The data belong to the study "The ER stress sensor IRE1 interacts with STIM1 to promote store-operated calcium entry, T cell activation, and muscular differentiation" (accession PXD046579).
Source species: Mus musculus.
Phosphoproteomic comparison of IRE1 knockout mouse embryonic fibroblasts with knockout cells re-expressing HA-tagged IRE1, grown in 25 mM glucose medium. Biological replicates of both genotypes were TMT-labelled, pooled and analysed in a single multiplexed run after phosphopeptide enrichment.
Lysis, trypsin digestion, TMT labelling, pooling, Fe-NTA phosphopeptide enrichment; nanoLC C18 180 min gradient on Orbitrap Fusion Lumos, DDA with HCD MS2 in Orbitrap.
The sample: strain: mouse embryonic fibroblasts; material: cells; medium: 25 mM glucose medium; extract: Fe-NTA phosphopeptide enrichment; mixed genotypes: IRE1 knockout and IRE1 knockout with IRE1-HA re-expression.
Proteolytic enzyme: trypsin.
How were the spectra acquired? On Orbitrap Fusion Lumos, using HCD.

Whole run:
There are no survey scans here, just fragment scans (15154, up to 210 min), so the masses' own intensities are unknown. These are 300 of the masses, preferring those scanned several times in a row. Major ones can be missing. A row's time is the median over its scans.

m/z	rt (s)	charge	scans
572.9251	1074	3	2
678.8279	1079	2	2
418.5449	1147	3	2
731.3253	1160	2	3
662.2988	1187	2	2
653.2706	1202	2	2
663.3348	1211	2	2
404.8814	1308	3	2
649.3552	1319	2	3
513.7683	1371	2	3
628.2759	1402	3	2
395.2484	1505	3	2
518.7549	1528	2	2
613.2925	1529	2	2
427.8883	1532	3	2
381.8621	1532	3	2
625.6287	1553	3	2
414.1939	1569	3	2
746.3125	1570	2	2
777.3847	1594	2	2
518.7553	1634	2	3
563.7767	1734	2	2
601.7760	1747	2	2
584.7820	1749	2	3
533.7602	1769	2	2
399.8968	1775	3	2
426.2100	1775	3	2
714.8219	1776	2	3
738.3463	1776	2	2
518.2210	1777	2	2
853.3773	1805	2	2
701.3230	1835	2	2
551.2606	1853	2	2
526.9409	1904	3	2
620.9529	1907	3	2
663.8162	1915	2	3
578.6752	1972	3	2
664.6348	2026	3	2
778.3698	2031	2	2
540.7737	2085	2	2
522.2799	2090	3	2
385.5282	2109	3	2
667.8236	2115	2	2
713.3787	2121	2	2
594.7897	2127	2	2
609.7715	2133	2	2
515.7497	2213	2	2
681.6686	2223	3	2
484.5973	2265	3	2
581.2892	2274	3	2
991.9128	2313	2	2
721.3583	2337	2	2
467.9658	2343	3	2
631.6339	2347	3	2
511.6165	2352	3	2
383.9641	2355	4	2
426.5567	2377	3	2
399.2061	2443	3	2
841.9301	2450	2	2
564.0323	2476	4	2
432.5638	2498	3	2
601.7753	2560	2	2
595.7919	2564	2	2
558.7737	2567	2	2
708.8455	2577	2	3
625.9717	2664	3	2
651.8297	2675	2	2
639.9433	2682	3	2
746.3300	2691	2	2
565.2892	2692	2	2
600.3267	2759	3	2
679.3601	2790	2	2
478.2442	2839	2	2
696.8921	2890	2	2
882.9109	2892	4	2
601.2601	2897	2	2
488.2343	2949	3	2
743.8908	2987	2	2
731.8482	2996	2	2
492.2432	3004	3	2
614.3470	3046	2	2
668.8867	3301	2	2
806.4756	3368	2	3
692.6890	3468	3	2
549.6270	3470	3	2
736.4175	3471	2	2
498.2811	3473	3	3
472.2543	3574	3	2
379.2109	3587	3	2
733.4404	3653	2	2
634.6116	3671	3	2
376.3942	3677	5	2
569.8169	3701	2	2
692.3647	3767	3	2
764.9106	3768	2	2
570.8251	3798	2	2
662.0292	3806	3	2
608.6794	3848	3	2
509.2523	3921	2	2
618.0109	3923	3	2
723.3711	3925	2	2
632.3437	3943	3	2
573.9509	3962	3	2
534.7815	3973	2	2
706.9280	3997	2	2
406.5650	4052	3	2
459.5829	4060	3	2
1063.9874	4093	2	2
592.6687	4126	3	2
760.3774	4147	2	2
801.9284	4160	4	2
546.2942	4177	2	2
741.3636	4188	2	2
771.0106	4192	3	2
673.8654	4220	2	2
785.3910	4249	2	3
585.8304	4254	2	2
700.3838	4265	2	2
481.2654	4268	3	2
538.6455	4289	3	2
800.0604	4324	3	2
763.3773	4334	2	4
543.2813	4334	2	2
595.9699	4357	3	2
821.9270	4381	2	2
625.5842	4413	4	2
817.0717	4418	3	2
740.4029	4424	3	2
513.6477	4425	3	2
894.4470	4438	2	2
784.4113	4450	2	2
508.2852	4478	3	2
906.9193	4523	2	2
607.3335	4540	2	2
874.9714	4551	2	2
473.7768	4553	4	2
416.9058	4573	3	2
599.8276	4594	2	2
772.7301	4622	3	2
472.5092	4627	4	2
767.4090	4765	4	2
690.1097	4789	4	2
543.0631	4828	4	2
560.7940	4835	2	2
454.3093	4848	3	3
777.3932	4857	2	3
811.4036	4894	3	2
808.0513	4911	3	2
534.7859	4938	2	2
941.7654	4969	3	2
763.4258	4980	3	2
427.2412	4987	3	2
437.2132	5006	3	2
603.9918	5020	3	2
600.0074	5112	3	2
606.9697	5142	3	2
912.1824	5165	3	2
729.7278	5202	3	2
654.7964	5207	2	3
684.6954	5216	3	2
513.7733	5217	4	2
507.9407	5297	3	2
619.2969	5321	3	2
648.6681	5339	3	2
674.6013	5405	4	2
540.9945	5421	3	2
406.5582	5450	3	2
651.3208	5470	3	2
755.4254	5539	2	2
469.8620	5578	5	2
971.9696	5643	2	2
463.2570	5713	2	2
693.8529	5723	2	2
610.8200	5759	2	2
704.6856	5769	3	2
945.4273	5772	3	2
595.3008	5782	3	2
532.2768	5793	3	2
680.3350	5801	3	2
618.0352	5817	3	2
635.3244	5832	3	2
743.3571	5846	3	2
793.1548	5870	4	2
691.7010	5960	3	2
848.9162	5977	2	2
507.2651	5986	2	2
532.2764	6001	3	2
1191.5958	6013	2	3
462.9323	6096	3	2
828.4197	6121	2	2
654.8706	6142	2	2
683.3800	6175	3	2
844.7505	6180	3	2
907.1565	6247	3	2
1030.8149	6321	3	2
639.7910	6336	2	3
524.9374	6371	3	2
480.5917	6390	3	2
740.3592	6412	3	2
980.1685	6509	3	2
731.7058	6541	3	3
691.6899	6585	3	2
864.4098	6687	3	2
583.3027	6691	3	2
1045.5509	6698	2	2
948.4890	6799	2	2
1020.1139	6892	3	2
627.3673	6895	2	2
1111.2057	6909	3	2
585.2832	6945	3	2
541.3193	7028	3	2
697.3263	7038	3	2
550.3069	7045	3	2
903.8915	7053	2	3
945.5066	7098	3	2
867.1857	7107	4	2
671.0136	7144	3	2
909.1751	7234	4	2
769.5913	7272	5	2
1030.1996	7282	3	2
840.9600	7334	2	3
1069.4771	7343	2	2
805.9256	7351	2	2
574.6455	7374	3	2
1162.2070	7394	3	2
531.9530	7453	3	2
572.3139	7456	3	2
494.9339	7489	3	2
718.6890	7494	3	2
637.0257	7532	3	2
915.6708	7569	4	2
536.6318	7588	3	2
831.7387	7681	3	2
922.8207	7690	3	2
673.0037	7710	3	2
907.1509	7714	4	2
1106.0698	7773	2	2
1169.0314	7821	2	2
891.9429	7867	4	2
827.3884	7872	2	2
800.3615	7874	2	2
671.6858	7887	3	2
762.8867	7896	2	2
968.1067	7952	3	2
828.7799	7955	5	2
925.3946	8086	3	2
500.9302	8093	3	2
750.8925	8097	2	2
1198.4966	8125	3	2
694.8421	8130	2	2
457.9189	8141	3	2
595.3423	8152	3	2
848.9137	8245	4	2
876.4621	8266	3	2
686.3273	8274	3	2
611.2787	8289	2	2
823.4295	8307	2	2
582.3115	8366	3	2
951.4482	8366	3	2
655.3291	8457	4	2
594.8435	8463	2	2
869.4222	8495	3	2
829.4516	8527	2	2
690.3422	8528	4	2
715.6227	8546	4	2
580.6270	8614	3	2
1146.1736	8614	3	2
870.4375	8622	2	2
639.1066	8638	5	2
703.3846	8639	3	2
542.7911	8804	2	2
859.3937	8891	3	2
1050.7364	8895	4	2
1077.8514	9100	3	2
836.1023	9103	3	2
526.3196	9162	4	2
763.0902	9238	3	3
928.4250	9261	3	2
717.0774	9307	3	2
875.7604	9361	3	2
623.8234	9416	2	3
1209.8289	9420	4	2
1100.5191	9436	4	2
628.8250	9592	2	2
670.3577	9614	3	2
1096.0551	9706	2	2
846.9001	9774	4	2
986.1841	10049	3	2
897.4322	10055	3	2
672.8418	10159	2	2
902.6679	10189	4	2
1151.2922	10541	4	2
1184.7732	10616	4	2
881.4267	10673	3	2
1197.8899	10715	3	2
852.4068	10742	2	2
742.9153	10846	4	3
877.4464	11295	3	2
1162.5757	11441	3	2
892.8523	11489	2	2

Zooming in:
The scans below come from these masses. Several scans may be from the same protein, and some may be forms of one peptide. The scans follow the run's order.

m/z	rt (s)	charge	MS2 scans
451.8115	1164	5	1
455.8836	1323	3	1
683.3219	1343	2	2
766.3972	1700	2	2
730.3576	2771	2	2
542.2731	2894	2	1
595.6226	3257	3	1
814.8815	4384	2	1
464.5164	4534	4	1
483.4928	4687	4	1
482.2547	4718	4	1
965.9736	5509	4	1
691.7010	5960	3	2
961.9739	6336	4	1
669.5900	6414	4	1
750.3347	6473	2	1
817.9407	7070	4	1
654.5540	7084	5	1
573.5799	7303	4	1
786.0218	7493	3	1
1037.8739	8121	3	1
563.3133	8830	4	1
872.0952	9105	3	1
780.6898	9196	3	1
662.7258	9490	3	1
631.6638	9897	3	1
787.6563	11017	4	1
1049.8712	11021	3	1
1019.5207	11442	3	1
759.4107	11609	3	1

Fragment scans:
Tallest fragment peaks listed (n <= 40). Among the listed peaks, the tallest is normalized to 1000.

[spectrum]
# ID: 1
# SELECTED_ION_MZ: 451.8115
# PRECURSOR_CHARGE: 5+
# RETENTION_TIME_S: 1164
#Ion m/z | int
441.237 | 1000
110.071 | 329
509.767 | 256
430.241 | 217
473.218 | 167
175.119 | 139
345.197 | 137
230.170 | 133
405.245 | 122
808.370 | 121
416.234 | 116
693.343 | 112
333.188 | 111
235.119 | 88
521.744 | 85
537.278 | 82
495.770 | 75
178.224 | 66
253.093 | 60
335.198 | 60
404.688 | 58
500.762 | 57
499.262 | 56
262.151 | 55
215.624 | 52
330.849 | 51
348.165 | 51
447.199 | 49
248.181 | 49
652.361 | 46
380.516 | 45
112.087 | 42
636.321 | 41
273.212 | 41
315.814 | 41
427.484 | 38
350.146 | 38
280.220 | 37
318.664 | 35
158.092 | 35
Fragment matches: 110.071 = imm(H); 112.087 = imm(R-17); 158.092 = y1-17; 175.119 = y1; 215.624 = y4(2+); 230.170 = cleaved tag; 235.119 = int(HP); 253.093 = int(DH); 262.151 = y2; 318.664 = y6-98(2+); 333.188 = y3; 335.198 = b4(2+); 345.197 = b1; 350.146 = int(PDH); 404.688 = y8-98(2+); 416.234 = b2; 430.241 = y4; 441.237 = b6(2+); 447.199 = int(PDHP); 473.218 = y9-98(2+); 499.262 = y5-98; 500.762 = b7-18(2+); 509.767 = b7(2+); 521.744 = y10-98(2+); 636.321 = y6-98; 652.361 = b4-17; 693.343 = y7-98; 808.370 = y8-98
Proposed sequence: (tmt)-DAPRPDHPPHDGHS(ph)PASR (confidence 0.99)
Source protein: pre-mRNA 3' end processing protein WDR33 (Wdr33, Q8K4P0)

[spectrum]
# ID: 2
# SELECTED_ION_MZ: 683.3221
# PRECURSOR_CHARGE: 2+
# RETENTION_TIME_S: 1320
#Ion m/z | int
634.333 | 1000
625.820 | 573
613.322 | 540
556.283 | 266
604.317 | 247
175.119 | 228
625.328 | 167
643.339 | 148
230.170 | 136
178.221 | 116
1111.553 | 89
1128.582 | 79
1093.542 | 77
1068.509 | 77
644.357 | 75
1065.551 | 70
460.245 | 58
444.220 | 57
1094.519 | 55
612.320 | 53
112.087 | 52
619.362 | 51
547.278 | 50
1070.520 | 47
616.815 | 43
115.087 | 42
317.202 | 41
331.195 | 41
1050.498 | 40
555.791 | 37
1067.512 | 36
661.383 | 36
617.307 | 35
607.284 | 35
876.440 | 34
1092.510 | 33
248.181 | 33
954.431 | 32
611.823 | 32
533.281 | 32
Fragment matches: 112.087 = imm(R-17); 175.119 = y1; 230.170 = cleaved tag; 317.202 = b1; 331.195 = b4(2+); 444.220 = y4-98; 547.278 = b8-98(2+); 607.284 = y5-98; 634.333 = p-98(2+); 644.357 = b4-17; 661.383 = b4; 1093.542 = b8-98
Proposed sequence: (tmt)-STSRYS(ph)AER (confidence 0.99)
Source protein: BCLAF1 and THRAP3 family member 3 (Bclaf3, A2AG58)

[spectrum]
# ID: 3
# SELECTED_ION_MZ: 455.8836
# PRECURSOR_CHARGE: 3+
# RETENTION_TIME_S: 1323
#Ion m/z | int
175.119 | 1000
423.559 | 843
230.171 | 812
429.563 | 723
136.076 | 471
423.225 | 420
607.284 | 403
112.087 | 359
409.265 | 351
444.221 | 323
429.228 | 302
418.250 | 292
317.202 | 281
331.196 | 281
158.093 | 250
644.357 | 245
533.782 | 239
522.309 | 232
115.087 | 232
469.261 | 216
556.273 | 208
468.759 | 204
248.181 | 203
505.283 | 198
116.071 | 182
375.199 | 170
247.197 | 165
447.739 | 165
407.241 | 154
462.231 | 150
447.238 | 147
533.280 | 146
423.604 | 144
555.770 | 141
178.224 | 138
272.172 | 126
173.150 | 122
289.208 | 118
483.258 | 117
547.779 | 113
The same neutral mass as scan 2, at another charge and at about the same time. The peaks in common include scan 2's b1, b4(2+) and y1.
Fragment matches: 112.087 = imm(R-17); 136.076 = imm(Y); 158.093 = y1-17; 175.119 = y1; 230.171 = cleaved tag; 289.208 = a1; 317.202 = b1; 331.196 = b4(2+); 375.199 = y3; 418.250 = b2; 423.225 = p-98(3+); 444.221 = y4-98; 447.238 = b6-98(2+); 447.739 = b6-98(2+) M+1; 505.283 = b3; 607.284 = y5-98; 644.357 = b4-17
Proposed sequence: (tmt)-STSRYS(ph)AER (confidence 0.99)
Source protein: BCLAF1 and THRAP3 family member 3 (Bclaf3, A2AG58)

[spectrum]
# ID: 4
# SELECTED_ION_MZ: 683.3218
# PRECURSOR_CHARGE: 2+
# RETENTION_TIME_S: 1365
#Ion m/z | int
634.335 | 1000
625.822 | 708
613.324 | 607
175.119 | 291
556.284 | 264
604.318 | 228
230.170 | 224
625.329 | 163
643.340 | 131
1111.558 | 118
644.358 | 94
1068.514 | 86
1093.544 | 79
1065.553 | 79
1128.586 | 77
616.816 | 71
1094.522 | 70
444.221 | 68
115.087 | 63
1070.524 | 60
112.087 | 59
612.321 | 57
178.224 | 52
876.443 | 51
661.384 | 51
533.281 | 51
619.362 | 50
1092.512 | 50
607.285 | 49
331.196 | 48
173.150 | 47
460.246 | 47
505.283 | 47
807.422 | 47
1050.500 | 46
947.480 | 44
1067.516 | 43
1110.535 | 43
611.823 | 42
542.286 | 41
The same neutral mass as scan 3, at another charge. Recurring here: that scan's b3, b4(2+) and y1.
Fragment matches: 112.087 = imm(R-17); 175.119 = y1; 230.170 = cleaved tag; 331.196 = b4(2+); 444.221 = y4-98; 505.283 = b3; 607.285 = y5-98; 634.335 = p-98(2+); 644.358 = b4-17; 661.384 = b4; 807.422 = b5-17; 1093.544 = b8-98
Proposed sequence: (tmt)-STSRYS(ph)AER (confidence 0.99)
Source protein: BCLAF1 and THRAP3 family member 3 (Bclaf3, A2AG58)

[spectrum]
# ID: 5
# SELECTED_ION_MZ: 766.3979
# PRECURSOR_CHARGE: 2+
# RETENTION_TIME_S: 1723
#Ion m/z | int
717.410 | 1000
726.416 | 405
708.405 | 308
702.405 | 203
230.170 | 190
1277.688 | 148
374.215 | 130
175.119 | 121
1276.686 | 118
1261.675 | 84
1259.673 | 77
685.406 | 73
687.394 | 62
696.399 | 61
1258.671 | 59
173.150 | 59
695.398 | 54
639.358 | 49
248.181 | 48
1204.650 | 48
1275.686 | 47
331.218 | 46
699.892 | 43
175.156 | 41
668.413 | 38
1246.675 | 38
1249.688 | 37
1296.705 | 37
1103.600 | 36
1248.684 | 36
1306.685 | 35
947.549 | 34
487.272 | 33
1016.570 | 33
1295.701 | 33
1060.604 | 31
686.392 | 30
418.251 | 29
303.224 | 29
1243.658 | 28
Fragment matches: 175.119 = y1; 230.170 = cleaved tag; 303.224 = a1; 331.218 = b1; 374.215 = y4; 418.251 = b2; 487.272 = b3-98; 717.410 = p-98(2+); 947.549 = y7; 1016.570 = y8-98; 1060.604 = b6-98; 1103.600 = y9-98
Proposed sequence: (tmt)-TSS(ph)K(tmt)SEAGAR (confidence 0.95)
Source protein: 7SK snRNA methylphosphate capping enzyme (Mepce, Q8K3A9)

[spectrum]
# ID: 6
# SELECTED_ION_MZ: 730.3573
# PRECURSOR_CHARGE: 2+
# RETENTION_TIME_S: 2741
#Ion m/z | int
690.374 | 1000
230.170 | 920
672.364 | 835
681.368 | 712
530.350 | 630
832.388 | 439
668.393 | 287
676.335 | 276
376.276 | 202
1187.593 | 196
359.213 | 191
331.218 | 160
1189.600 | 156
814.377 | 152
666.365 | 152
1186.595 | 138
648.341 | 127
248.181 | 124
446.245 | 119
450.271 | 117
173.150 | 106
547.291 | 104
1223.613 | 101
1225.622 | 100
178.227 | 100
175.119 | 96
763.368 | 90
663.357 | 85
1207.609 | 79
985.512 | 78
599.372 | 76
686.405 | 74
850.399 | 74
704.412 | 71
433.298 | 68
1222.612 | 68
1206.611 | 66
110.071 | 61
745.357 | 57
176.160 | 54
Fragment matches: 230.170 = cleaved tag; 331.218 = a1; 359.213 = b1; 376.276 = y1; 433.298 = y2; 446.245 = b2; 530.350 = y3; 547.291 = b3; 599.372 = y4-98; 648.341 = a4; 676.335 = b4; 681.368 = p-98(2+); 686.405 = y5-98; 745.357 = b5-18; 763.368 = b5; 832.388 = b6-98
Proposed sequence: (tmt)-ESTESS(ph)PGK(tmt) (confidence 0.98)
Source protein: ADP-sugar pyrophosphatase (Nudt5, Q9JKX6)

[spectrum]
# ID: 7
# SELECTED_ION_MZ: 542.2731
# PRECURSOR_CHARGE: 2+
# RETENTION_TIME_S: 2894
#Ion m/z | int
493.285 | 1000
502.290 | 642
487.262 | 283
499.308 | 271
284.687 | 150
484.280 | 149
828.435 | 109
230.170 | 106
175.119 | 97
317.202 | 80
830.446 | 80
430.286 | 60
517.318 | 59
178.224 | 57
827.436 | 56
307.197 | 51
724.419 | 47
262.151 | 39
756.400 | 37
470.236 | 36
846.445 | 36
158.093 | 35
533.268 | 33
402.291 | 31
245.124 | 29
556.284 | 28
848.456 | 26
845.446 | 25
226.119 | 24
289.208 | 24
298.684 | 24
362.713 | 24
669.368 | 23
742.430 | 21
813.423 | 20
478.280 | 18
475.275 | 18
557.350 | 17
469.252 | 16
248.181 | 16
Fragment matches: 158.093 = y1-17; 175.119 = y1; 226.119 = int(PQ); 230.170 = cleaved tag; 245.124 = y2-17; 262.151 = y2; 289.208 = a1; 317.202 = b1; 402.291 = a2; 430.286 = b2; 469.252 = y4-18; 470.236 = y4-17; 487.262 = y4; 493.285 = p-98(2+); 499.308 = b3-98; 533.268 = p-18(2+); 556.284 = y5-98; 669.368 = y6-98; 724.419 = b5-98
Proposed sequence: (tmt)-SLS(ph)PQSR (confidence 0.95)
Source protein: BCLAF1 and THRAP3 family member 3 (Bclaf3, A2AG58) (or a close relative)

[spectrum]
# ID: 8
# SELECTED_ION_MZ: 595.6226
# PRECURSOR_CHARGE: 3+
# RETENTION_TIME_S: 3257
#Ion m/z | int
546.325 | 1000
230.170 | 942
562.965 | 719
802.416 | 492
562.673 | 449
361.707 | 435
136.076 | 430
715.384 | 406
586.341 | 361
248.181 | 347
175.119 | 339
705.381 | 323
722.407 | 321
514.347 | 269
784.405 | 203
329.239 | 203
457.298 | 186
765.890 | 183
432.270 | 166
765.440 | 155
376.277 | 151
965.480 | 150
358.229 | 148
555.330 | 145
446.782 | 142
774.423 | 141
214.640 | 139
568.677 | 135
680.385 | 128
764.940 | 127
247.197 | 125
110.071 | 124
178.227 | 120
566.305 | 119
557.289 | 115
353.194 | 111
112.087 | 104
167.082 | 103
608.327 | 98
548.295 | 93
Fragment matches: 112.087 = imm(R-17); 136.076 = imm(Y); 175.119 = y1; 214.640 = y3(2+); 230.170 = cleaved tag; 329.239 = b1; 361.707 = y6-98(2+); 457.298 = b2; 562.965 = p-98(3+); 586.341 = b3; 715.384 = b4; 722.407 = y6-98; 774.423 = a5; 784.405 = b5-18; 802.416 = b5; 965.480 = b6
Proposed sequence: (tmt)-VQEESYPQS(ph)PRR (confidence 0.99)
Source protein: BCLAF1 and THRAP3 family member 3 (Bclaf3, A2AG58)

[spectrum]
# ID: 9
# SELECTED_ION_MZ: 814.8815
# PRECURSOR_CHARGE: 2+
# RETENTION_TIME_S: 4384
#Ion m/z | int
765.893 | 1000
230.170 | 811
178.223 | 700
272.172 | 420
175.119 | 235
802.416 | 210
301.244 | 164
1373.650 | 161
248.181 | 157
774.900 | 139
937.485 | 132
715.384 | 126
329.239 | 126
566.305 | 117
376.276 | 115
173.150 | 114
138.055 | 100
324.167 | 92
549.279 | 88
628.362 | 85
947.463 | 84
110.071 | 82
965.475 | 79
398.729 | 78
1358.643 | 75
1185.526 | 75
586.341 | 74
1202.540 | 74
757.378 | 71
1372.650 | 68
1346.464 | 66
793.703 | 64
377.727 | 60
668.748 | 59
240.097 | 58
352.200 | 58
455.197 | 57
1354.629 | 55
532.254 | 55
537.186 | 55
Compared with scan 8, the neutral mass is about 156.10 Da lighter. The peaks in common include that scan's b1, b3, b4, b5, b6 and y1.
Fragment matches: 175.119 = y1; 230.170 = cleaved tag; 272.172 = y2; 301.244 = a1; 329.239 = b1; 566.305 = y5-98; 586.341 = b3; 715.384 = b4; 765.893 = p-98(2+); 802.416 = b5; 937.485 = a6; 947.463 = b6-18; 965.475 = b6; 1202.540 = y10-98
Proposed sequence: (tmt)-VQEESYPQS(ph)PR (confidence 0.99)
Source protein: BCLAF1 and THRAP3 family member 3 (Bclaf3, A2AG58)

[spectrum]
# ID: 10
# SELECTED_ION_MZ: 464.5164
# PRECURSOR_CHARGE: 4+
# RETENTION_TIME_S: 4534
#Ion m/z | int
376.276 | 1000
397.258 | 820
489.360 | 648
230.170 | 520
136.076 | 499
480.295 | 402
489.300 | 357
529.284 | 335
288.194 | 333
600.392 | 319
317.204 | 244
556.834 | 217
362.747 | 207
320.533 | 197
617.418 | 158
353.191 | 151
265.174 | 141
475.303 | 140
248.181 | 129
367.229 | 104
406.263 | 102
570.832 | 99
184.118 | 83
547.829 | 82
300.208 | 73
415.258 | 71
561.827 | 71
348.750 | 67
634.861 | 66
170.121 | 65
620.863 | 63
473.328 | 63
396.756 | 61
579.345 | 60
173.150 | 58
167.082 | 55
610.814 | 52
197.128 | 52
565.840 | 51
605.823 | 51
Fragment matches: 136.076 = imm(Y); 184.118 = b1(2+); 230.170 = cleaved tag; 362.747 = b2(2+); 367.229 = b1; 376.276 = y1; 397.258 = b3-98(2+); 489.300 = b5-98(2+); 489.360 = y2; 529.284 = b5-18(2+); 570.832 = b6-98(2+); 600.392 = y3-17; 610.814 = b6-18(2+); 617.418 = y3; 634.861 = b7-98(2+)
Proposed sequence: (tmt)-HK(tmt)S(ph)PSYQIK(tmt) (confidence 0.80); else (tmt)-HK(tmt)SPS(ph)YQIK(tmt) (confidence 0.20)
Source protein: Anaphase-promoting complex subunit 1 (Anapc1, P53995)

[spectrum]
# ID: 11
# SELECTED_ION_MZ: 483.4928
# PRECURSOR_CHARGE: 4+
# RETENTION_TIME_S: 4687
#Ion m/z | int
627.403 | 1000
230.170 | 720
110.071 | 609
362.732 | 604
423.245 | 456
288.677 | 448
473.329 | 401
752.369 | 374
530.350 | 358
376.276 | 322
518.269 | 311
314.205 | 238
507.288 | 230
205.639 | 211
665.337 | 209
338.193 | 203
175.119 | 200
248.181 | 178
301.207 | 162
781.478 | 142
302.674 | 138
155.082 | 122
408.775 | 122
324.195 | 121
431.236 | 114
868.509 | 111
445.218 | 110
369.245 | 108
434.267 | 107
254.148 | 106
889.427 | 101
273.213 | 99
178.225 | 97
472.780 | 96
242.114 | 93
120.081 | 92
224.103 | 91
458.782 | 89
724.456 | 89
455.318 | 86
Fragment matches: 110.071 = imm(H); 120.081 = imm(F); 175.119 = y1; 230.170 = cleaved tag; 254.148 = b3-98(2+); 273.213 = a1; 301.207 = b1; 302.674 = b4-98(2+); 338.193 = b5-98(2+); 423.245 = b7-98(2+); 431.236 = y4; 445.218 = y8(2+); 472.780 = b8-98(2+); 507.288 = b3-98; 518.269 = y5; 665.337 = y6; 752.369 = y7; 889.427 = y8
Proposed sequence: (tmt)-AHS(ph)PALGVHSFSGAQR (confidence 0.99)
Source protein: Anaphase-promoting complex subunit 1 (Anapc1, P53995)

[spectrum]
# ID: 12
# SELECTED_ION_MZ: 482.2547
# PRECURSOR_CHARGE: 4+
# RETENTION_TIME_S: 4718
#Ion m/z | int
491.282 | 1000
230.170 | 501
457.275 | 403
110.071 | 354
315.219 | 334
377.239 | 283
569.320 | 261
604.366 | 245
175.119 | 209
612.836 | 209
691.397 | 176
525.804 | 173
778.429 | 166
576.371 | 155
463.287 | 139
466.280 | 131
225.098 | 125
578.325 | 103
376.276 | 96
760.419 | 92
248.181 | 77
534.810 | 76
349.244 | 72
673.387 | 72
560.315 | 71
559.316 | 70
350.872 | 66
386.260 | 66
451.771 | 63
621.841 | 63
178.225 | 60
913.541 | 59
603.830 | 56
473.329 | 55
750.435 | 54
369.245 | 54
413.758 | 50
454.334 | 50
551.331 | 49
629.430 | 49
Fragment matches: 110.071 = imm(H); 175.119 = y1; 225.098 = int(SH); 230.170 = cleaved tag; 315.219 = y3(2+); 349.244 = a1; 377.239 = b1; 413.758 = y5-98(2+); 457.275 = y6-98(2+); 463.287 = a2; 491.282 = b2; 525.804 = y7-98(2+); 569.320 = y8-98(2+); 576.371 = a3; 604.366 = b3; 612.836 = y9-98(2+); 629.430 = y3; 673.387 = b4-18; 691.397 = b4; 750.435 = a5; 760.419 = b5-18; 778.429 = b5; 913.541 = y6-98
Proposed sequence: (tmt)-FNLSSHSQS(ph)PK(tmt)R (confidence 0.90); else (tmt)-FNLSSHS(ph)QSPK(tmt)R (confidence 0.05)
Source protein: Anaphase-promoting complex subunit 1 (Anapc1, P53995)

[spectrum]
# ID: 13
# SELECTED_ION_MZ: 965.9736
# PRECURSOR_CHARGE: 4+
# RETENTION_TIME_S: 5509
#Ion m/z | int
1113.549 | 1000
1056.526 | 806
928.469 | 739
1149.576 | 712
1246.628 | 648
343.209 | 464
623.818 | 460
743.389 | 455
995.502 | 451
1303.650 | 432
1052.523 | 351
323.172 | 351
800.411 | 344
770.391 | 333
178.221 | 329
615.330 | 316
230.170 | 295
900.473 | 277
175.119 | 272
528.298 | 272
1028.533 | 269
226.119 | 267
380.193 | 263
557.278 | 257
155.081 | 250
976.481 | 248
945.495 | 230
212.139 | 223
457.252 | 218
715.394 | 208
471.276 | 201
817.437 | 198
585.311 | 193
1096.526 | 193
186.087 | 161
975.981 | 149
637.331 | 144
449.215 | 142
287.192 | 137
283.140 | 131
Fragment matches: 155.081 = int(GP); 175.119 = y1; 186.087 = int(QG); 226.119 = int(PQ); 230.170 = cleaved tag; 283.140 = int(QGP); 287.192 = b1; 323.172 = int(PPQ); 343.209 = y3; 380.193 = int(QGPP); 457.252 = y4; 471.276 = b3; 528.298 = b4; 585.311 = y5; 615.330 = b5; 623.818 = y12(2+); 715.394 = a6; 743.389 = b6; 770.391 = y7; 800.411 = b7; 900.473 = a8; 928.469 = b8; 995.502 = y9; 1028.533 = a9; 1052.523 = y10; 1056.526 = b9; 1096.526 = b10-17; 1113.549 = b10; 1149.576 = y11; 1246.628 = y12; 1303.650 = y13
Proposed sequence: (tmt)-GPSGSQGQQGPPQGSLGPPPQGGM(ox)QGPPGPQGQQNPAR (confidence 0.99)
Source protein: pre-mRNA 3' end processing protein WDR33 (Wdr33, Q8K4P0)

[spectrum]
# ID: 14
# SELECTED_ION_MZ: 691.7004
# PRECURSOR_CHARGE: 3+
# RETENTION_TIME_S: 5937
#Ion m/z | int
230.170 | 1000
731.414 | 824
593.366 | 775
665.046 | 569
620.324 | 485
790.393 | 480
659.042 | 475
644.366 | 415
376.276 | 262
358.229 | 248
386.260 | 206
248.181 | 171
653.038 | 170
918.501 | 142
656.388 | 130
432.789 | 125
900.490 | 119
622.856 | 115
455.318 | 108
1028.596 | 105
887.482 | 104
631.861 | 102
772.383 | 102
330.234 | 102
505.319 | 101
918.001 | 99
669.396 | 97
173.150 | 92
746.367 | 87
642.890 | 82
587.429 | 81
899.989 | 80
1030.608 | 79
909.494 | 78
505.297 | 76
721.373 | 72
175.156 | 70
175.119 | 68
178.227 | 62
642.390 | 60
Fragment matches: 230.170 = cleaved tag; 330.234 = a1; 358.229 = b1; 376.276 = y1; 455.318 = int(PK(tmt)); 505.297 = b2; 505.319 = y2; 593.366 = y6(2+); 620.324 = b3; 622.856 = b7-98(2+); 659.042 = p-98(3+); 721.373 = b4; 731.414 = y4; 790.393 = b5-98
Proposed sequence: (tmt)-QFDTS(ph)PK(tmt)PEEK(tmt) (confidence 0.99)
Source protein: BCLAF1 and THRAP3 family member 3 (Bclaf3, A2AG58)

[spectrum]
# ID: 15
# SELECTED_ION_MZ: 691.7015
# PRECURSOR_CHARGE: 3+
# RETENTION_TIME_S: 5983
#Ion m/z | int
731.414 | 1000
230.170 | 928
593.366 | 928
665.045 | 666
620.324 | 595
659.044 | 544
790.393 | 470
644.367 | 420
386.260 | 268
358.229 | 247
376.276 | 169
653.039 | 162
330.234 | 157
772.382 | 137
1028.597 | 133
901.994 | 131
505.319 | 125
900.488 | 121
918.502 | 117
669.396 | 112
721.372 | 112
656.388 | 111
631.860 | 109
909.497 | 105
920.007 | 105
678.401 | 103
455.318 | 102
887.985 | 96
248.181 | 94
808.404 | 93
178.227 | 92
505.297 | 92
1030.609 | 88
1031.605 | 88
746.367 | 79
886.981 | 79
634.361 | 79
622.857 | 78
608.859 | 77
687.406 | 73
The same precursor as scan 14. Recurring here: that scan's b1, b2, b3, b4, y1, y2, y4 and y6(2+).
Fragment matches: 230.170 = cleaved tag; 330.234 = a1; 358.229 = b1; 376.276 = y1; 455.318 = int(PK(tmt)); 505.297 = b2; 505.319 = y2; 593.366 = y6(2+); 620.324 = b3; 622.857 = b7-98(2+); 634.361 = y3; 659.044 = p-98(3+); 678.401 = y8-98(2+); 721.372 = b4; 731.414 = y4; 790.393 = b5-98
Proposed sequence: (tmt)-QFDTS(ph)PK(tmt)PEEK(tmt) (confidence 0.99)
Source protein: BCLAF1 and THRAP3 family member 3 (Bclaf3, A2AG58)

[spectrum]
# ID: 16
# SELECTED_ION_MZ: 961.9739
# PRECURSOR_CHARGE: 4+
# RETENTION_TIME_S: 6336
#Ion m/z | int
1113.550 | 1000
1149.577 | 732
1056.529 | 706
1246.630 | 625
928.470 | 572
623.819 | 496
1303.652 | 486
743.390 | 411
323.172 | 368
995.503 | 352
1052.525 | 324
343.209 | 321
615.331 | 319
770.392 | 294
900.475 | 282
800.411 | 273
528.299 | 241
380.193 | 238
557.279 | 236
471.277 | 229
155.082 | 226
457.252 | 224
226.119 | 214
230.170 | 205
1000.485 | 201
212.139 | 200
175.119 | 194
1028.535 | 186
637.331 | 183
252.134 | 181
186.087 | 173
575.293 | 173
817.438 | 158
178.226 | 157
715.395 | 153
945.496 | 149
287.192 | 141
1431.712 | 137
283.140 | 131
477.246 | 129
Compared with scan 13, this peptide measures about 16.00 Da lighter. The peaks in common include scan 13's y4, y7, y9, y10, y11, y12, y12(2+) and y13.
Fragment matches: 155.082 = int(GP); 175.119 = y1; 186.087 = int(QG); 226.119 = int(PQ); 230.170 = cleaved tag; 252.134 = int(GPP); 283.140 = int(QGP); 287.192 = b1; 323.172 = int(PPQ); 343.209 = y3; 380.193 = int(QGPP); 457.252 = y4; 471.277 = b3; 477.246 = int(PPPQG); 528.299 = b4; 575.293 = y11(2+); 615.331 = b5; 623.819 = y12(2+); 715.395 = a6; 743.390 = b6; 770.392 = y7; 800.411 = b7; 900.475 = a8; 928.470 = b8; 995.503 = y9; 1028.535 = a9; 1052.525 = y10; 1056.529 = b9; 1113.550 = b10; 1149.577 = y11; 1246.630 = y12; 1303.652 = y13; 1431.712 = y14
Proposed sequence: (tmt)-GPSGSQGQQGPPQGSLGPPPQGGMQGPPGPQGQQNPAR (confidence 0.99)
Source protein: pre-mRNA 3' end processing protein WDR33 (Wdr33, Q8K4P0)

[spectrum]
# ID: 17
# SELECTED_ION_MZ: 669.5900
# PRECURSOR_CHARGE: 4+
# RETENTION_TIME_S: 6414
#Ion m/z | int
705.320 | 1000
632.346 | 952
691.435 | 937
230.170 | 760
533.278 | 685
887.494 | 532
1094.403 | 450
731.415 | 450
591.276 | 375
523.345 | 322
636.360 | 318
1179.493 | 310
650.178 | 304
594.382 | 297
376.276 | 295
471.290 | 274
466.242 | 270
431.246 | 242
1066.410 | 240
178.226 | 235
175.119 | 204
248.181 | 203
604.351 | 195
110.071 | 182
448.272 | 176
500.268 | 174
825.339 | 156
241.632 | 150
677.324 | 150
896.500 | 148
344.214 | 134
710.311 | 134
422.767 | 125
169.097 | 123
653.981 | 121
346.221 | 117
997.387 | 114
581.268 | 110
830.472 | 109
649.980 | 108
Fragment matches: 110.071 = imm(H); 230.170 = cleaved tag; 344.214 = b1; 346.221 = y4(2+); 376.276 = y1; 431.246 = b2; 523.345 = y2; 591.276 = b3; 594.382 = y3; 677.324 = a4; 691.435 = y4; 705.320 = b4; 830.472 = y12-98(2+); 887.494 = y14-98(2+)
Proposed sequence: (tmt)-NSC(cam)NVGGGS(ph)GGSFK(tmt)HPAFK(tmt) (confidence 0.55); else (tmt)-NSC(cam)NVGGGSGGS(ph)FK(tmt)HPAFK(tmt) (confidence 0.45)
Source protein: 7SK snRNA methylphosphate capping enzyme (Mepce, Q8K3A9)

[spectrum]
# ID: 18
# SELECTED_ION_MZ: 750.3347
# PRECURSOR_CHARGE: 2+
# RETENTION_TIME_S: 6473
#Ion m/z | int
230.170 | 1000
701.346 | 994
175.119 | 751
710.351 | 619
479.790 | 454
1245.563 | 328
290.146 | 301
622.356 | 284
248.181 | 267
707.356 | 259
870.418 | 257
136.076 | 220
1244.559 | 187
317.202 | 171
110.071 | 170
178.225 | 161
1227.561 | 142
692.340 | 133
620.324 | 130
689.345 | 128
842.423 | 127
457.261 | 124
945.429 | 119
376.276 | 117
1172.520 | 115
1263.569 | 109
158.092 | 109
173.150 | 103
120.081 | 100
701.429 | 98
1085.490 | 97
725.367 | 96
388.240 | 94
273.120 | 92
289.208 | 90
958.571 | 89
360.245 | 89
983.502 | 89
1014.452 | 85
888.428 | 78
Fragment matches: 136.076 = imm(Y); 158.092 = y1-17; 175.119 = y1; 230.170 = cleaved tag; 273.120 = y2-17; 289.208 = a1; 290.146 = y2; 317.202 = b1; 360.245 = a2; 388.240 = b2; 457.261 = b3-98; 620.324 = b4-98; 701.346 = p-98(2+); 707.356 = b5-98; 870.418 = b6-98; 945.429 = y7; 983.502 = b7-98; 1014.452 = y8-98; 1085.490 = y9-98
Proposed sequence: (tmt)-SAS(ph)YSYLEDR (confidence 0.98)
Source protein: Protein phosphatase 1 regulatory subunit 12A (Ppp1r12a, Q9DBR7)

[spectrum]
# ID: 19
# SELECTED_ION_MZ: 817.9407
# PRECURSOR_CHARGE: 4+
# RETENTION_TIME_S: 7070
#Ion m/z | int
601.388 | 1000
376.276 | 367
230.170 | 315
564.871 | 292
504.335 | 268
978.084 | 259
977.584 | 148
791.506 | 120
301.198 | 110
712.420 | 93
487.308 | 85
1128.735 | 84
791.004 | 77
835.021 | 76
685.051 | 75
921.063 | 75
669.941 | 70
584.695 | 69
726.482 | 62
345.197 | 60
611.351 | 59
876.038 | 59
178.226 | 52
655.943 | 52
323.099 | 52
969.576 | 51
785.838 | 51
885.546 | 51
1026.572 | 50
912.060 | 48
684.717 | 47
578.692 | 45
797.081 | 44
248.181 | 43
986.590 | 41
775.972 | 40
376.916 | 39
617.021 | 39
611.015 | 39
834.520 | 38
Fragment matches: 230.170 = cleaved tag; 301.198 = y3(2+); 345.197 = b1; 376.276 = y1; 487.308 = y2-17; 504.335 = y2; 564.871 = b4-98(2+); 601.388 = y3; 669.941 = b6-98(2+); 684.717 = b12(3+); 685.051 = b12(3+) M+1; 712.420 = y4-17; 726.482 = b7-98(2+); 791.004 = b8-98(2+); 791.506 = b8-98(2+) M+1; 834.520 = b9-98(2+); 835.021 = b9-98(2+) M+1; 977.584 = b12-98(2+); 978.084 = b12-98(2+) M+1; 1026.572 = b12(2+); 1128.735 = b4-98
Proposed sequence: (tmt)-DK(tmt)K(tmt)S(ph)PLIESTANMENNQPQK(tmt) (confidence 0.99)
Source protein: Protein phosphatase 1 regulatory subunit 12A (Ppp1r12a, Q9DBR7)

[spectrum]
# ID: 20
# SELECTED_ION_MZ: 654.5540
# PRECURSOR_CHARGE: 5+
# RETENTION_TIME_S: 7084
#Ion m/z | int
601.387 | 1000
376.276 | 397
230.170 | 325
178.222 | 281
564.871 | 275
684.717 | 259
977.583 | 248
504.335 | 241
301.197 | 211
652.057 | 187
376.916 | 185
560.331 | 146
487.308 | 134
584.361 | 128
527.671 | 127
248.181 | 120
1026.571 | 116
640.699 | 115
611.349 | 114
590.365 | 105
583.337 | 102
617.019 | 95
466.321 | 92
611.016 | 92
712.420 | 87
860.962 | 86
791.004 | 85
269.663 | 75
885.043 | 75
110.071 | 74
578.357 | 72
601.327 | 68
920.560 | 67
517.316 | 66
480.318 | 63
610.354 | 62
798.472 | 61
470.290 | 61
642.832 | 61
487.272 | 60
The same neutral mass as scan 19, at another charge and at about the same time. The peaks in common include scan 19's b12(2+), b12(3+), y1, y2, y3 and y3(2+).
Fragment matches: 230.170 = cleaved tag; 301.197 = y3(2+); 376.276 = y1; 487.308 = y2-17; 504.335 = y2; 517.316 = b7(3+); 560.331 = b8(3+); 564.871 = b4-98(2+); 584.361 = y3-17; 601.387 = y3; 684.717 = b12(3+); 712.420 = y4-17; 791.004 = b8-98(2+); 885.043 = b10-98(2+); 920.560 = b11-98(2+); 977.583 = b12-98(2+); 1026.571 = b12(2+)
Proposed sequence: (tmt)-DK(tmt)K(tmt)S(ph)PLIESTANMENNQPQK(tmt) (confidence 0.90)
Source protein: Protein phosphatase 1 regulatory subunit 12A (Ppp1r12a, Q9DBR7)

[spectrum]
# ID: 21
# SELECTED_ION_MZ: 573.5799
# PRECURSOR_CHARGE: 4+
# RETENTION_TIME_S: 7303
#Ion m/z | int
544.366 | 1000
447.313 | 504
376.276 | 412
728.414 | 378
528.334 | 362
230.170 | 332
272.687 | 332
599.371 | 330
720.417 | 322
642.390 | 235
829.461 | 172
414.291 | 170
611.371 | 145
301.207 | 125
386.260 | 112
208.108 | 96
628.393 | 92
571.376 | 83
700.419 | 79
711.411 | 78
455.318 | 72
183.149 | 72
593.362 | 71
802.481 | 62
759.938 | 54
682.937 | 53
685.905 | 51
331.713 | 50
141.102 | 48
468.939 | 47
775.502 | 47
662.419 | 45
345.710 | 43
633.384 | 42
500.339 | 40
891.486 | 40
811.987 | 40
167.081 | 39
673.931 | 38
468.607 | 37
Fragment matches: 230.170 = cleaved tag; 272.687 = y3(2+); 301.207 = b1; 376.276 = y1; 414.291 = b2; 447.313 = y2; 455.318 = int(PK(tmt)); 500.339 = a3; 528.334 = b3; 544.366 = y3; 571.376 = a4; 599.371 = b4; 633.384 = b8-18(2+); 642.390 = b8(2+); 682.937 = y9-98(2+); 685.905 = b9(2+); 700.419 = a5; 720.417 = b10-98(2+); 728.414 = b5; 829.461 = b6
Proposed sequence: (tmt)-ALNAETPK(tmt)SS(ph)PLPAK(tmt) (confidence 0.95)
Source protein: 7SK snRNA methylphosphate capping enzyme (Mepce, Q8K3A9)

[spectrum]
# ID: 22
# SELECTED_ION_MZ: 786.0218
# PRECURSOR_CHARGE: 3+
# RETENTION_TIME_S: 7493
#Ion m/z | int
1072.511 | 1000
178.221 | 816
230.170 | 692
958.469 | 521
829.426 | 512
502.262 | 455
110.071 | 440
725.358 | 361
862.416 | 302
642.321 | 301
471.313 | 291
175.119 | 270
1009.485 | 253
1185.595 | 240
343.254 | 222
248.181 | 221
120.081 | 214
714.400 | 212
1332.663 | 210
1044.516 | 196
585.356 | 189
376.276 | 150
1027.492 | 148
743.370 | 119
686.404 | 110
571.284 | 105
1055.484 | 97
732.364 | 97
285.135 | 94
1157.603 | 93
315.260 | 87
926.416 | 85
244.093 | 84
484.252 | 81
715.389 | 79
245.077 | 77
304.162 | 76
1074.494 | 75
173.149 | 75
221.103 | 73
Fragment matches: 110.071 = imm(H); 120.081 = imm(F); 175.119 = y1; 230.170 = cleaved tag; 244.093 = int(NE); 245.077 = int(ED); 285.135 = int(FH); 304.162 = y2; 315.260 = a1; 343.254 = b1; 471.313 = b2; 484.252 = y4-18; 502.262 = y4; 571.284 = y5-98; 585.356 = b3; 642.321 = y6-98; 686.404 = a4; 714.400 = b4; 829.426 = b5; 926.416 = y8-98; 958.469 = b6; 1044.516 = a7; 1055.484 = b7-17; 1072.511 = b7; 1157.603 = a8; 1185.595 = b8; 1332.663 = b9
Proposed sequence: (tmt)-LQNEDENIFHM(ox)AS(ph)PTER (confidence 0.98)
Source protein: BCLAF1 and THRAP3 family member 3 (Bclaf3, A2AG58)

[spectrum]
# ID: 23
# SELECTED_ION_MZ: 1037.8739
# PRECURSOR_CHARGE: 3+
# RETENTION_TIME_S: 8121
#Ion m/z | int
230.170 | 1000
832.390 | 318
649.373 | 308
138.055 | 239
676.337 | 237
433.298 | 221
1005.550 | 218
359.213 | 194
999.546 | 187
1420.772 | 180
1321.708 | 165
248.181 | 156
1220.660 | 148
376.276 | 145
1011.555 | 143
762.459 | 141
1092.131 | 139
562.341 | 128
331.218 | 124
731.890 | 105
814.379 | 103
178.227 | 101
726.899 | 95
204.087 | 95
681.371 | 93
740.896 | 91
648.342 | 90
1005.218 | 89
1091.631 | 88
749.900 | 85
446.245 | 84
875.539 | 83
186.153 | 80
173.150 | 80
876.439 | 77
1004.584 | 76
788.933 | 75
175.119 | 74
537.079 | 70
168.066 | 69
Relative to scan 6, the neutral mass is about 1651.90 Da heavier. The peaks in common include that scan's b1, b2, b4, y1 and y2.
Fragment matches: 230.170 = cleaved tag; 331.218 = a1; 359.213 = b1; 376.276 = y1; 433.298 = y2; 446.245 = b2; 562.341 = y3; 648.342 = a4; 649.373 = y4; 676.337 = b4; 740.896 = b10-98(2+); 762.459 = y5; 832.390 = b6-98; 875.539 = y6; 1004.584 = y7; 1005.218 = p-98(3+); 1005.550 = p-98(3+) M+1; 1091.631 = y16(2+); 1092.131 = y16(2+) M+1; 1220.660 = y9; 1321.708 = y10; 1420.772 = y11
Proposed sequence: (tmt)-ESTESS(ph)PGK(tmt)HLVTSEELISEGK(tmt) (confidence 0.85); else (tmt)-ESTES(ph)SPGK(tmt)HLVTSEELISEGK(tmt) (confidence 0.15)
Source protein: ADP-sugar pyrophosphatase (Nudt5, Q9JKX6)

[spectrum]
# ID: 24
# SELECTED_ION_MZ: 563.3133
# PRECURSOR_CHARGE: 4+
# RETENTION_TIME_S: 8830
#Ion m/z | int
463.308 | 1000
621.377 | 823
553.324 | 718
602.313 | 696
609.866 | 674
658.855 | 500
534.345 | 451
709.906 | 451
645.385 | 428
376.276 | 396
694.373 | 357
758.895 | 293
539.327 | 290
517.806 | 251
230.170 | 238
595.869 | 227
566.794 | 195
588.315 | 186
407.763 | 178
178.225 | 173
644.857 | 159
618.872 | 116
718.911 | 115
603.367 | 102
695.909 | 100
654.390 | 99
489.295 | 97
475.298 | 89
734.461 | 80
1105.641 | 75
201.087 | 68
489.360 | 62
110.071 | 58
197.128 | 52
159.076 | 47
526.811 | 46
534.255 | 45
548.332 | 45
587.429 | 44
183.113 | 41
Fragment matches: 159.076 = int(TG); 201.087 = int(AE); 230.170 = cleaved tag; 376.276 = y1; 407.763 = b4-98(2+); 463.308 = y2; 489.295 = b5-98(2+); 517.806 = b6-98(2+); 534.345 = y3; 553.324 = b7-98(2+); 566.794 = b6(2+); 587.429 = b1; 602.313 = b7(2+); 603.367 = y4-18; 609.866 = b8-98(2+); 621.377 = y4; 645.385 = b9-98(2+); 658.855 = b8(2+); 694.373 = b9(2+); 709.906 = b10-98(2+); 734.461 = y5; 758.895 = b10(2+); 1105.641 = b7-98
Proposed sequence: (tmt)-K(tmt)TGS(ph)YGALAEISASK(tmt) (confidence 0.70); else (tmt)-K(tmt)T(ph)GSYGALAEISASK(tmt) (confidence 0.30)
Source protein: Protein phosphatase 1 regulatory subunit 12A (Ppp1r12a, Q9DBR7)

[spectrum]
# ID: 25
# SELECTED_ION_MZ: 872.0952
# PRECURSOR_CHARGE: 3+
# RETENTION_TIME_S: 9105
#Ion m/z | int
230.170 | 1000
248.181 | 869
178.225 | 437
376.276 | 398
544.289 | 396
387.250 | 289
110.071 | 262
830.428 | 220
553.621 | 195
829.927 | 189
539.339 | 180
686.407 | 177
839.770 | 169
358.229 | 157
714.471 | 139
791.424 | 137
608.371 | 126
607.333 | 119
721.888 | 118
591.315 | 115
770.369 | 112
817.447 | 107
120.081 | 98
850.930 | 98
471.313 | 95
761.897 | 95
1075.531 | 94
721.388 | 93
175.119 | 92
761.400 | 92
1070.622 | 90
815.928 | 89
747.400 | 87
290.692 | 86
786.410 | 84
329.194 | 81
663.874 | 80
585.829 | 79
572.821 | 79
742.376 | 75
Fragment matches: 120.081 = imm(F); 230.170 = cleaved tag; 376.276 = y1; 387.250 = b3(2+); 539.339 = y2; 572.821 = b6(2+); 607.333 = b7-98(2+); 663.874 = b8-98(2+); 686.407 = y3; 721.388 = b9-98(2+); 721.888 = b9-98(2+) M+1; 770.369 = b9(2+); 817.447 = y4; 1075.531 = y6
Proposed sequence: (tmt)-AK(tmt)DQNES(ph)LDEEMFYK(tmt) (confidence 0.99)
Source protein: Fermitin family homolog 2 (Fermt2, Q8CIB5)

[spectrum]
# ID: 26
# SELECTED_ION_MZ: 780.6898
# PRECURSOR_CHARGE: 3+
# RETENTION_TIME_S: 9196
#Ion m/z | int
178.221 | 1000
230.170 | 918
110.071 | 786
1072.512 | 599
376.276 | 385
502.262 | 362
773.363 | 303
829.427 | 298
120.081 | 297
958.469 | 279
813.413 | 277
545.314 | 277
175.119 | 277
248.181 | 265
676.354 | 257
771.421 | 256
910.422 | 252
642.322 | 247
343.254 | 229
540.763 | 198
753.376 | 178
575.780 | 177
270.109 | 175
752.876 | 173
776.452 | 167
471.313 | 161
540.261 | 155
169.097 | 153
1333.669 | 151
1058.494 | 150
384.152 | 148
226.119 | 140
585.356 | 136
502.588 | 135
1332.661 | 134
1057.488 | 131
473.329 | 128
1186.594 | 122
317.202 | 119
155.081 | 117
Relative to scan 22, the neutral mass is about 16.00 Da lighter. Recurring here: scan 22's b2, b3, b5, b6, b7, b9, y1 and y4.
Fragment matches: 110.071 = imm(H); 120.081 = imm(F); 175.119 = y1; 230.170 = cleaved tag; 343.254 = b1; 471.313 = b2; 502.262 = y4; 585.356 = b3; 642.322 = y6-98; 773.363 = y7-98; 829.427 = b5; 910.422 = y8-98; 958.469 = b6; 1057.488 = y9-98; 1058.494 = y9-98 M+1; 1072.512 = b7; 1332.661 = b9; 1333.669 = b9 M+1
Proposed sequence: (tmt)-LQNEDENIFHMAS(ph)PTER (confidence 0.99)
Source protein: BCLAF1 and THRAP3 family member 3 (Bclaf3, A2AG58)

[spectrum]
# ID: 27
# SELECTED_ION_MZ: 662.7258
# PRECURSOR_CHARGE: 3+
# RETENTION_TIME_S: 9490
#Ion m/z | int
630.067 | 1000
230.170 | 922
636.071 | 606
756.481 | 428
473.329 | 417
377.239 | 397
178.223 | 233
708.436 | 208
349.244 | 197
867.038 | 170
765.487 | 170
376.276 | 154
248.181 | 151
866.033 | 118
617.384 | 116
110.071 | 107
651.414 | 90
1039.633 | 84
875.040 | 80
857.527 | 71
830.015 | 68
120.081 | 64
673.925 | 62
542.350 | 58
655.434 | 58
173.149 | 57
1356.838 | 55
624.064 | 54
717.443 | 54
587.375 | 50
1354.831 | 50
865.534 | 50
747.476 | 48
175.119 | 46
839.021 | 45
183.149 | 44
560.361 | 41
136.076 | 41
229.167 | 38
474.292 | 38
Fragment matches: 120.081 = imm(F); 230.170 = cleaved tag; 349.244 = a1; 376.276 = y1; 377.239 = b1; 473.329 = y2; 474.292 = b2; 542.350 = y3-98; 560.361 = int(TTK(tmt)); 587.375 = b3; 617.384 = b7(2+); 630.067 = p-98(3+); 651.414 = y8-98(2+); 655.434 = y4-98; 673.925 = b8(2+); 708.436 = b9-98(2+); 756.481 = y10-98(2+); 857.527 = int(PISTTK(tmt))
Proposed sequence: (tmt)-FPISTTK(tmt)IS(ph)PK(tmt) (confidence 0.98)
Source protein: Protein phosphatase 1 regulatory subunit 12A (Ppp1r12a, Q9DBR7)

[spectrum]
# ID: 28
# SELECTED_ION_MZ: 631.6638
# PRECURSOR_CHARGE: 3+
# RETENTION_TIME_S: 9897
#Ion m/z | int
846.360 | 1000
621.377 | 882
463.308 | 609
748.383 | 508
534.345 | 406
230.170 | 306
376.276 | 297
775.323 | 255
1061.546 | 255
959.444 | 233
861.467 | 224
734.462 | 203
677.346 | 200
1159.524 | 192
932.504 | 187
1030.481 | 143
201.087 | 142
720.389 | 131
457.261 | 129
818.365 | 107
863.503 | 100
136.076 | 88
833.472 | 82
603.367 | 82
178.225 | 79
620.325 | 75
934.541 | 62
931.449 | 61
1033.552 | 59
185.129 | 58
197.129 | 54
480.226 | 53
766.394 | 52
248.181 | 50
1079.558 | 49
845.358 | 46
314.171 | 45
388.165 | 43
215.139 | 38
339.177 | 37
Fragment matches: 136.076 = imm(Y); 185.129 = int(AL); 201.087 = int(AE); 230.170 = cleaved tag; 314.171 = int(LAE); 376.276 = y1; 457.261 = b3-98; 463.308 = y2; 534.345 = y3; 603.367 = y4-18; 620.325 = b4-98; 621.377 = y4; 677.346 = b5-98; 734.462 = y5; 748.383 = b6-98; 775.323 = b5; 818.365 = a6; 846.360 = b6; 861.467 = b7-98; 863.503 = y6; 931.449 = a7; 932.504 = b8-98; 934.541 = y7; 959.444 = b7; 1030.481 = b8; 1061.546 = b9-98; 1159.524 = b9
Proposed sequence: (tmt)-TGS(ph)YGALAEISASK(tmt) (confidence 0.60); else (tmt)-T(ph)GSYGALAEISASK(tmt) (confidence 0.40)
Source protein: Protein phosphatase 1 regulatory subunit 12A (Ppp1r12a, Q9DBR7)

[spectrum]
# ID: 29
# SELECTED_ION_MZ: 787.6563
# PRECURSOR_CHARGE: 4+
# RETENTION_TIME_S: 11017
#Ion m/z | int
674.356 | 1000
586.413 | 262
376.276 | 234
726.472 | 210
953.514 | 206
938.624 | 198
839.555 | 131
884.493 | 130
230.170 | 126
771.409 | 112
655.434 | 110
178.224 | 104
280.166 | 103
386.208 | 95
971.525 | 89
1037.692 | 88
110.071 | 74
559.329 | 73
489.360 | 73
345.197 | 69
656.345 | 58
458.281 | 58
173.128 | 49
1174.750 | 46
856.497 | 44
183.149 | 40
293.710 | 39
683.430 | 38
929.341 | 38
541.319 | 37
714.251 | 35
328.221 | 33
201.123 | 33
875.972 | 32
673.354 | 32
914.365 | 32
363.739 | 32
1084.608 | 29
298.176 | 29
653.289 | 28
Fragment matches: 110.071 = imm(H); 173.128 = int(LS-28); 201.123 = int(LS); 230.170 = cleaved tag; 280.166 = int(PLS-18); 293.710 = y3(2+); 298.176 = int(PLS); 328.221 = y4-98(2+); 345.197 = b1; 363.739 = y5-98(2+); 376.276 = y1; 458.281 = b2; 489.360 = y2; 541.319 = b3-18; 559.329 = b3; 586.413 = y3; 655.434 = y4-98; 656.345 = b4-18; 674.356 = b4; 726.472 = y5-98; 771.409 = b5; 839.555 = y6-98; 856.497 = a6; 875.972 = y14-98(2+); 884.493 = b6; 938.624 = y7-98; 953.514 = b7-18; 971.525 = b7; 1037.692 = y8-98; 1084.608 = b8; 1174.750 = y9-98
Proposed sequence: (tmt)-DITDPLSLNTC(cam)TDEAHVVLAS(ph)PLK(tmt) (confidence 0.99)
Source protein: 7SK snRNA methylphosphate capping enzyme (Mepce, Q8K3A9)

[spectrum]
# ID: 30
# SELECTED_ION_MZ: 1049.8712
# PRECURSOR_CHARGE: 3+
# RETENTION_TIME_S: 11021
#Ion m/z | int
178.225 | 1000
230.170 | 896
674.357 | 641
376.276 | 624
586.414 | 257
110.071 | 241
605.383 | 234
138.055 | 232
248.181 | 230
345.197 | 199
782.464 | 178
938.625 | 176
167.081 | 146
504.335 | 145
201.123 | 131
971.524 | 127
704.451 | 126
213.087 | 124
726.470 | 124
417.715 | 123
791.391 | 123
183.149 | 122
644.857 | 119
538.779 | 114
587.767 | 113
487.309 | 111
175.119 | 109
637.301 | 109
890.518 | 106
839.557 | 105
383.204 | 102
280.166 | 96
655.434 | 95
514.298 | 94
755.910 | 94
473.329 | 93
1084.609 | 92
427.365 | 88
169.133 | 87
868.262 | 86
Same neutral mass as scan 29, at another charge and at about the same time. The peaks in common include scan 29's b1, b4, b7, b8, y1 and y3.
Fragment matches: 110.071 = imm(H); 230.170 = cleaved tag; 345.197 = b1; 376.276 = y1; 586.414 = y3; 655.434 = y4-98; 674.357 = b4; 726.470 = y5-98; 839.557 = y6-98; 938.625 = y7-98; 971.524 = b7; 1084.609 = b8
Proposed sequence: (tmt)-DITDPLSLNTC(cam)TDEAHVVLAS(ph)PLK(tmt) (confidence 0.90)
Source protein: 7SK snRNA methylphosphate capping enzyme (Mepce, Q8K3A9)

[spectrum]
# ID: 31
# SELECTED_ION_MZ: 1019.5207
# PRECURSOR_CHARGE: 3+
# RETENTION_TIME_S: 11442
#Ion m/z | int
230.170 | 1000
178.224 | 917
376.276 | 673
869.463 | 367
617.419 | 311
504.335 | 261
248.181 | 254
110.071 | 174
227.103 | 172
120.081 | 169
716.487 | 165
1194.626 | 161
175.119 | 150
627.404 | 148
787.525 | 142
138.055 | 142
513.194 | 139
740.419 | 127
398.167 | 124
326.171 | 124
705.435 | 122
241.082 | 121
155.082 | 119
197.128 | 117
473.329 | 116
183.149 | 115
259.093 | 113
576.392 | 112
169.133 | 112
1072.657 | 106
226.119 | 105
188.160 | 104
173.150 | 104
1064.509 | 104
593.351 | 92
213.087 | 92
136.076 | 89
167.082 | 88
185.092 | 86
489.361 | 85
Fragment matches: 120.081 = imm(F); 136.076 = imm(Y); 230.170 = cleaved tag; 326.171 = int(PID); 376.276 = y1; 489.361 = y2; 576.392 = y3; 593.351 = b3; 705.435 = y4; 740.419 = b4; 869.463 = b5; 1194.626 = b8
Proposed sequence: (tmt)-LSYFEPIDITAEEEQEEVESLK(tmt) (confidence 0.90)
Source protein: Pantothenate kinase 3 (Pank3, Q8R2W9)

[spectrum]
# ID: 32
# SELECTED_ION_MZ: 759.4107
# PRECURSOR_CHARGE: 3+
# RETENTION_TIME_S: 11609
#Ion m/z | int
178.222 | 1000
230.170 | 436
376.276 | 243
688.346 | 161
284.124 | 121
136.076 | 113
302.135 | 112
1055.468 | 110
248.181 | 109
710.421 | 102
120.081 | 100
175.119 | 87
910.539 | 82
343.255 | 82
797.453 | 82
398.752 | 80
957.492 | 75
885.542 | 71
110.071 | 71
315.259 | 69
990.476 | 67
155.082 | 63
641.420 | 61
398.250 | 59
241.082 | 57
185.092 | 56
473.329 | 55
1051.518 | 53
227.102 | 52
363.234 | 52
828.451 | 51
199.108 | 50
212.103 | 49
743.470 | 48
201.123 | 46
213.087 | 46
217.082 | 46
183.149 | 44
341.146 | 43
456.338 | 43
Fragment matches: 175.119 = y1; 230.170 = cleaved tag; 315.259 = a1; 343.255 = b1; 456.338 = b2; 710.421 = y6; 797.453 = y7; 828.451 = b6-98; 910.539 = y8; 957.492 = b7-98; 1055.468 = b7
Proposed sequence: (tmt)-LLGS(ph)MDEVVLLSPVPELR (confidence 0.90)
Source protein: Anaphase-promoting complex subunit 1 (Anapc1, P53995)

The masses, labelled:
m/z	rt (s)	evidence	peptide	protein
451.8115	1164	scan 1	(tmt)-DAPRPDHPPHDGHS(ph)PASR	Wdr33
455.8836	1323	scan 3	(tmt)-STSRYS(ph)AER	Bclaf3
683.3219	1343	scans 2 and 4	(tmt)-STSRYS(ph)AER	Bclaf3
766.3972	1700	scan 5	(tmt)-TSS(ph)K(tmt)SEAGAR	Mepce
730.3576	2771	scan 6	(tmt)-ESTESS(ph)PGK(tmt)	Nudt5
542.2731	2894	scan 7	(tmt)-SLS(ph)PQSR	Bclaf3 (or a close relative)
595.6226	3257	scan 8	(tmt)-VQEESYPQS(ph)PRR	Bclaf3
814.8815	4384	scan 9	(tmt)-VQEESYPQS(ph)PR	Bclaf3
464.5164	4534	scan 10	(tmt)-HK(tmt)S(ph)PSYQIK(tmt) (site uncertain)	Anapc1
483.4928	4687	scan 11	(tmt)-AHS(ph)PALGVHSFSGAQR	Anapc1
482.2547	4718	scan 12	(tmt)-FNLSSHSQS(ph)PK(tmt)R (site uncertain)	Anapc1
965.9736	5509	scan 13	(tmt)-GPSGSQGQQGPPQGSLGPPPQGGM(ox)QGPPGPQGQQNPAR	Wdr33
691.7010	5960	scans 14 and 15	(tmt)-QFDTS(ph)PK(tmt)PEEK(tmt)	Bclaf3
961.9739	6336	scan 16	(tmt)-GPSGSQGQQGPPQGSLGPPPQGGMQGPPGPQGQQNPAR	Wdr33
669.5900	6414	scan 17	(tmt)-NSC(cam)NVGGGS(ph)GGSFK(tmt)HPAFK(tmt) (site uncertain)	Mepce
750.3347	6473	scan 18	(tmt)-SAS(ph)YSYLEDR	Ppp1r12a
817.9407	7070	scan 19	(tmt)-DK(tmt)K(tmt)S(ph)PLIESTANMENNQPQK(tmt)	Ppp1r12a
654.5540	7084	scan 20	(tmt)-DK(tmt)K(tmt)S(ph)PLIESTANMENNQPQK(tmt)	Ppp1r12a
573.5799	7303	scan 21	(tmt)-ALNAETPK(tmt)SS(ph)PLPAK(tmt)	Mepce
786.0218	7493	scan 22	(tmt)-LQNEDENIFHM(ox)AS(ph)PTER	Bclaf3
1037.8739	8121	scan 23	(tmt)-ESTESS(ph)PGK(tmt)HLVTSEELISEGK(tmt) (site uncertain)	Nudt5
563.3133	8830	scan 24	(tmt)-K(tmt)TGS(ph)YGALAEISASK(tmt) (site uncertain)	Ppp1r12a
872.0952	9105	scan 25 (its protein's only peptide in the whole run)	(tmt)-AK(tmt)DQNES(ph)LDEEMFYK(tmt)	Fermt2 (rests on one peptide)
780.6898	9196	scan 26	(tmt)-LQNEDENIFHMAS(ph)PTER	Bclaf3
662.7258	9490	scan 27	(tmt)-FPISTTK(tmt)IS(ph)PK(tmt)	Ppp1r12a
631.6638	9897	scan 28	(tmt)-TGS(ph)YGALAEISASK(tmt) (site uncertain)	Ppp1r12a
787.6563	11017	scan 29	(tmt)-DITDPLSLNTC(cam)TDEAHVVLAS(ph)PLK(tmt)	Mepce
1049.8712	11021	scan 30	(tmt)-DITDPLSLNTC(cam)TDEAHVVLAS(ph)PLK(tmt)	Mepce
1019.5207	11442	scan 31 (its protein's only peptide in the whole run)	(tmt)-LSYFEPIDITAEEEQEEVESLK(tmt)	Pank3 (rests on one peptide)
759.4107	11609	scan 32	(tmt)-LLGS(ph)MDEVVLLSPVPELR	Anapc1

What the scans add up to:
- Scans 1, 13 and 16: 2 peptides of pre-mRNA 3' end processing protein WDR33 (Wdr33, Q8K4P0). These scans cover residues 848-885 and 1191-1208 of its 1330 residues.
- Scans 2, 3, 4, 7, 8, 9, 14, 15, 22 and 26: 6 peptides of BCLAF1 and THRAP3 family member 3 (Bclaf3, A2AG58). These scans cover residues 15-21, 197-208, 406-416, 440-448 and 580-596 of its 752 residues. 1 of the peptides could also come from a close relative.
- Scans 5, 17, 21, 29 and 30: 4 peptides of 7SK snRNA methylphosphate capping enzyme (Mepce, Q8K3A9). These scans cover residues 125-143, 183-197, 209-232 and 346-355 of its 666 residues.
- Scans 6 and 23: 2 peptides of ADP-sugar pyrophosphatase (Nudt5, Q9JKX6). These scans cover residues 5-26 of its 218 residues.
- Scans 10, 11, 12 and 32: 4 peptides of Anaphase-promoting complex subunit 1 (Anapc1, P53995). These scans cover residues 353-380, 544-561 and 1345-1353 of its 1944 residues.
- Scans 18, 19, 20, 24, 27 and 28: 5 peptides of Protein phosphatase 1 regulatory subunit 12A (Ppp1r12a, Q9DBR7). These scans cover residues 296-315, 414-424, 442-456 and 907-916 of its 1029 residues.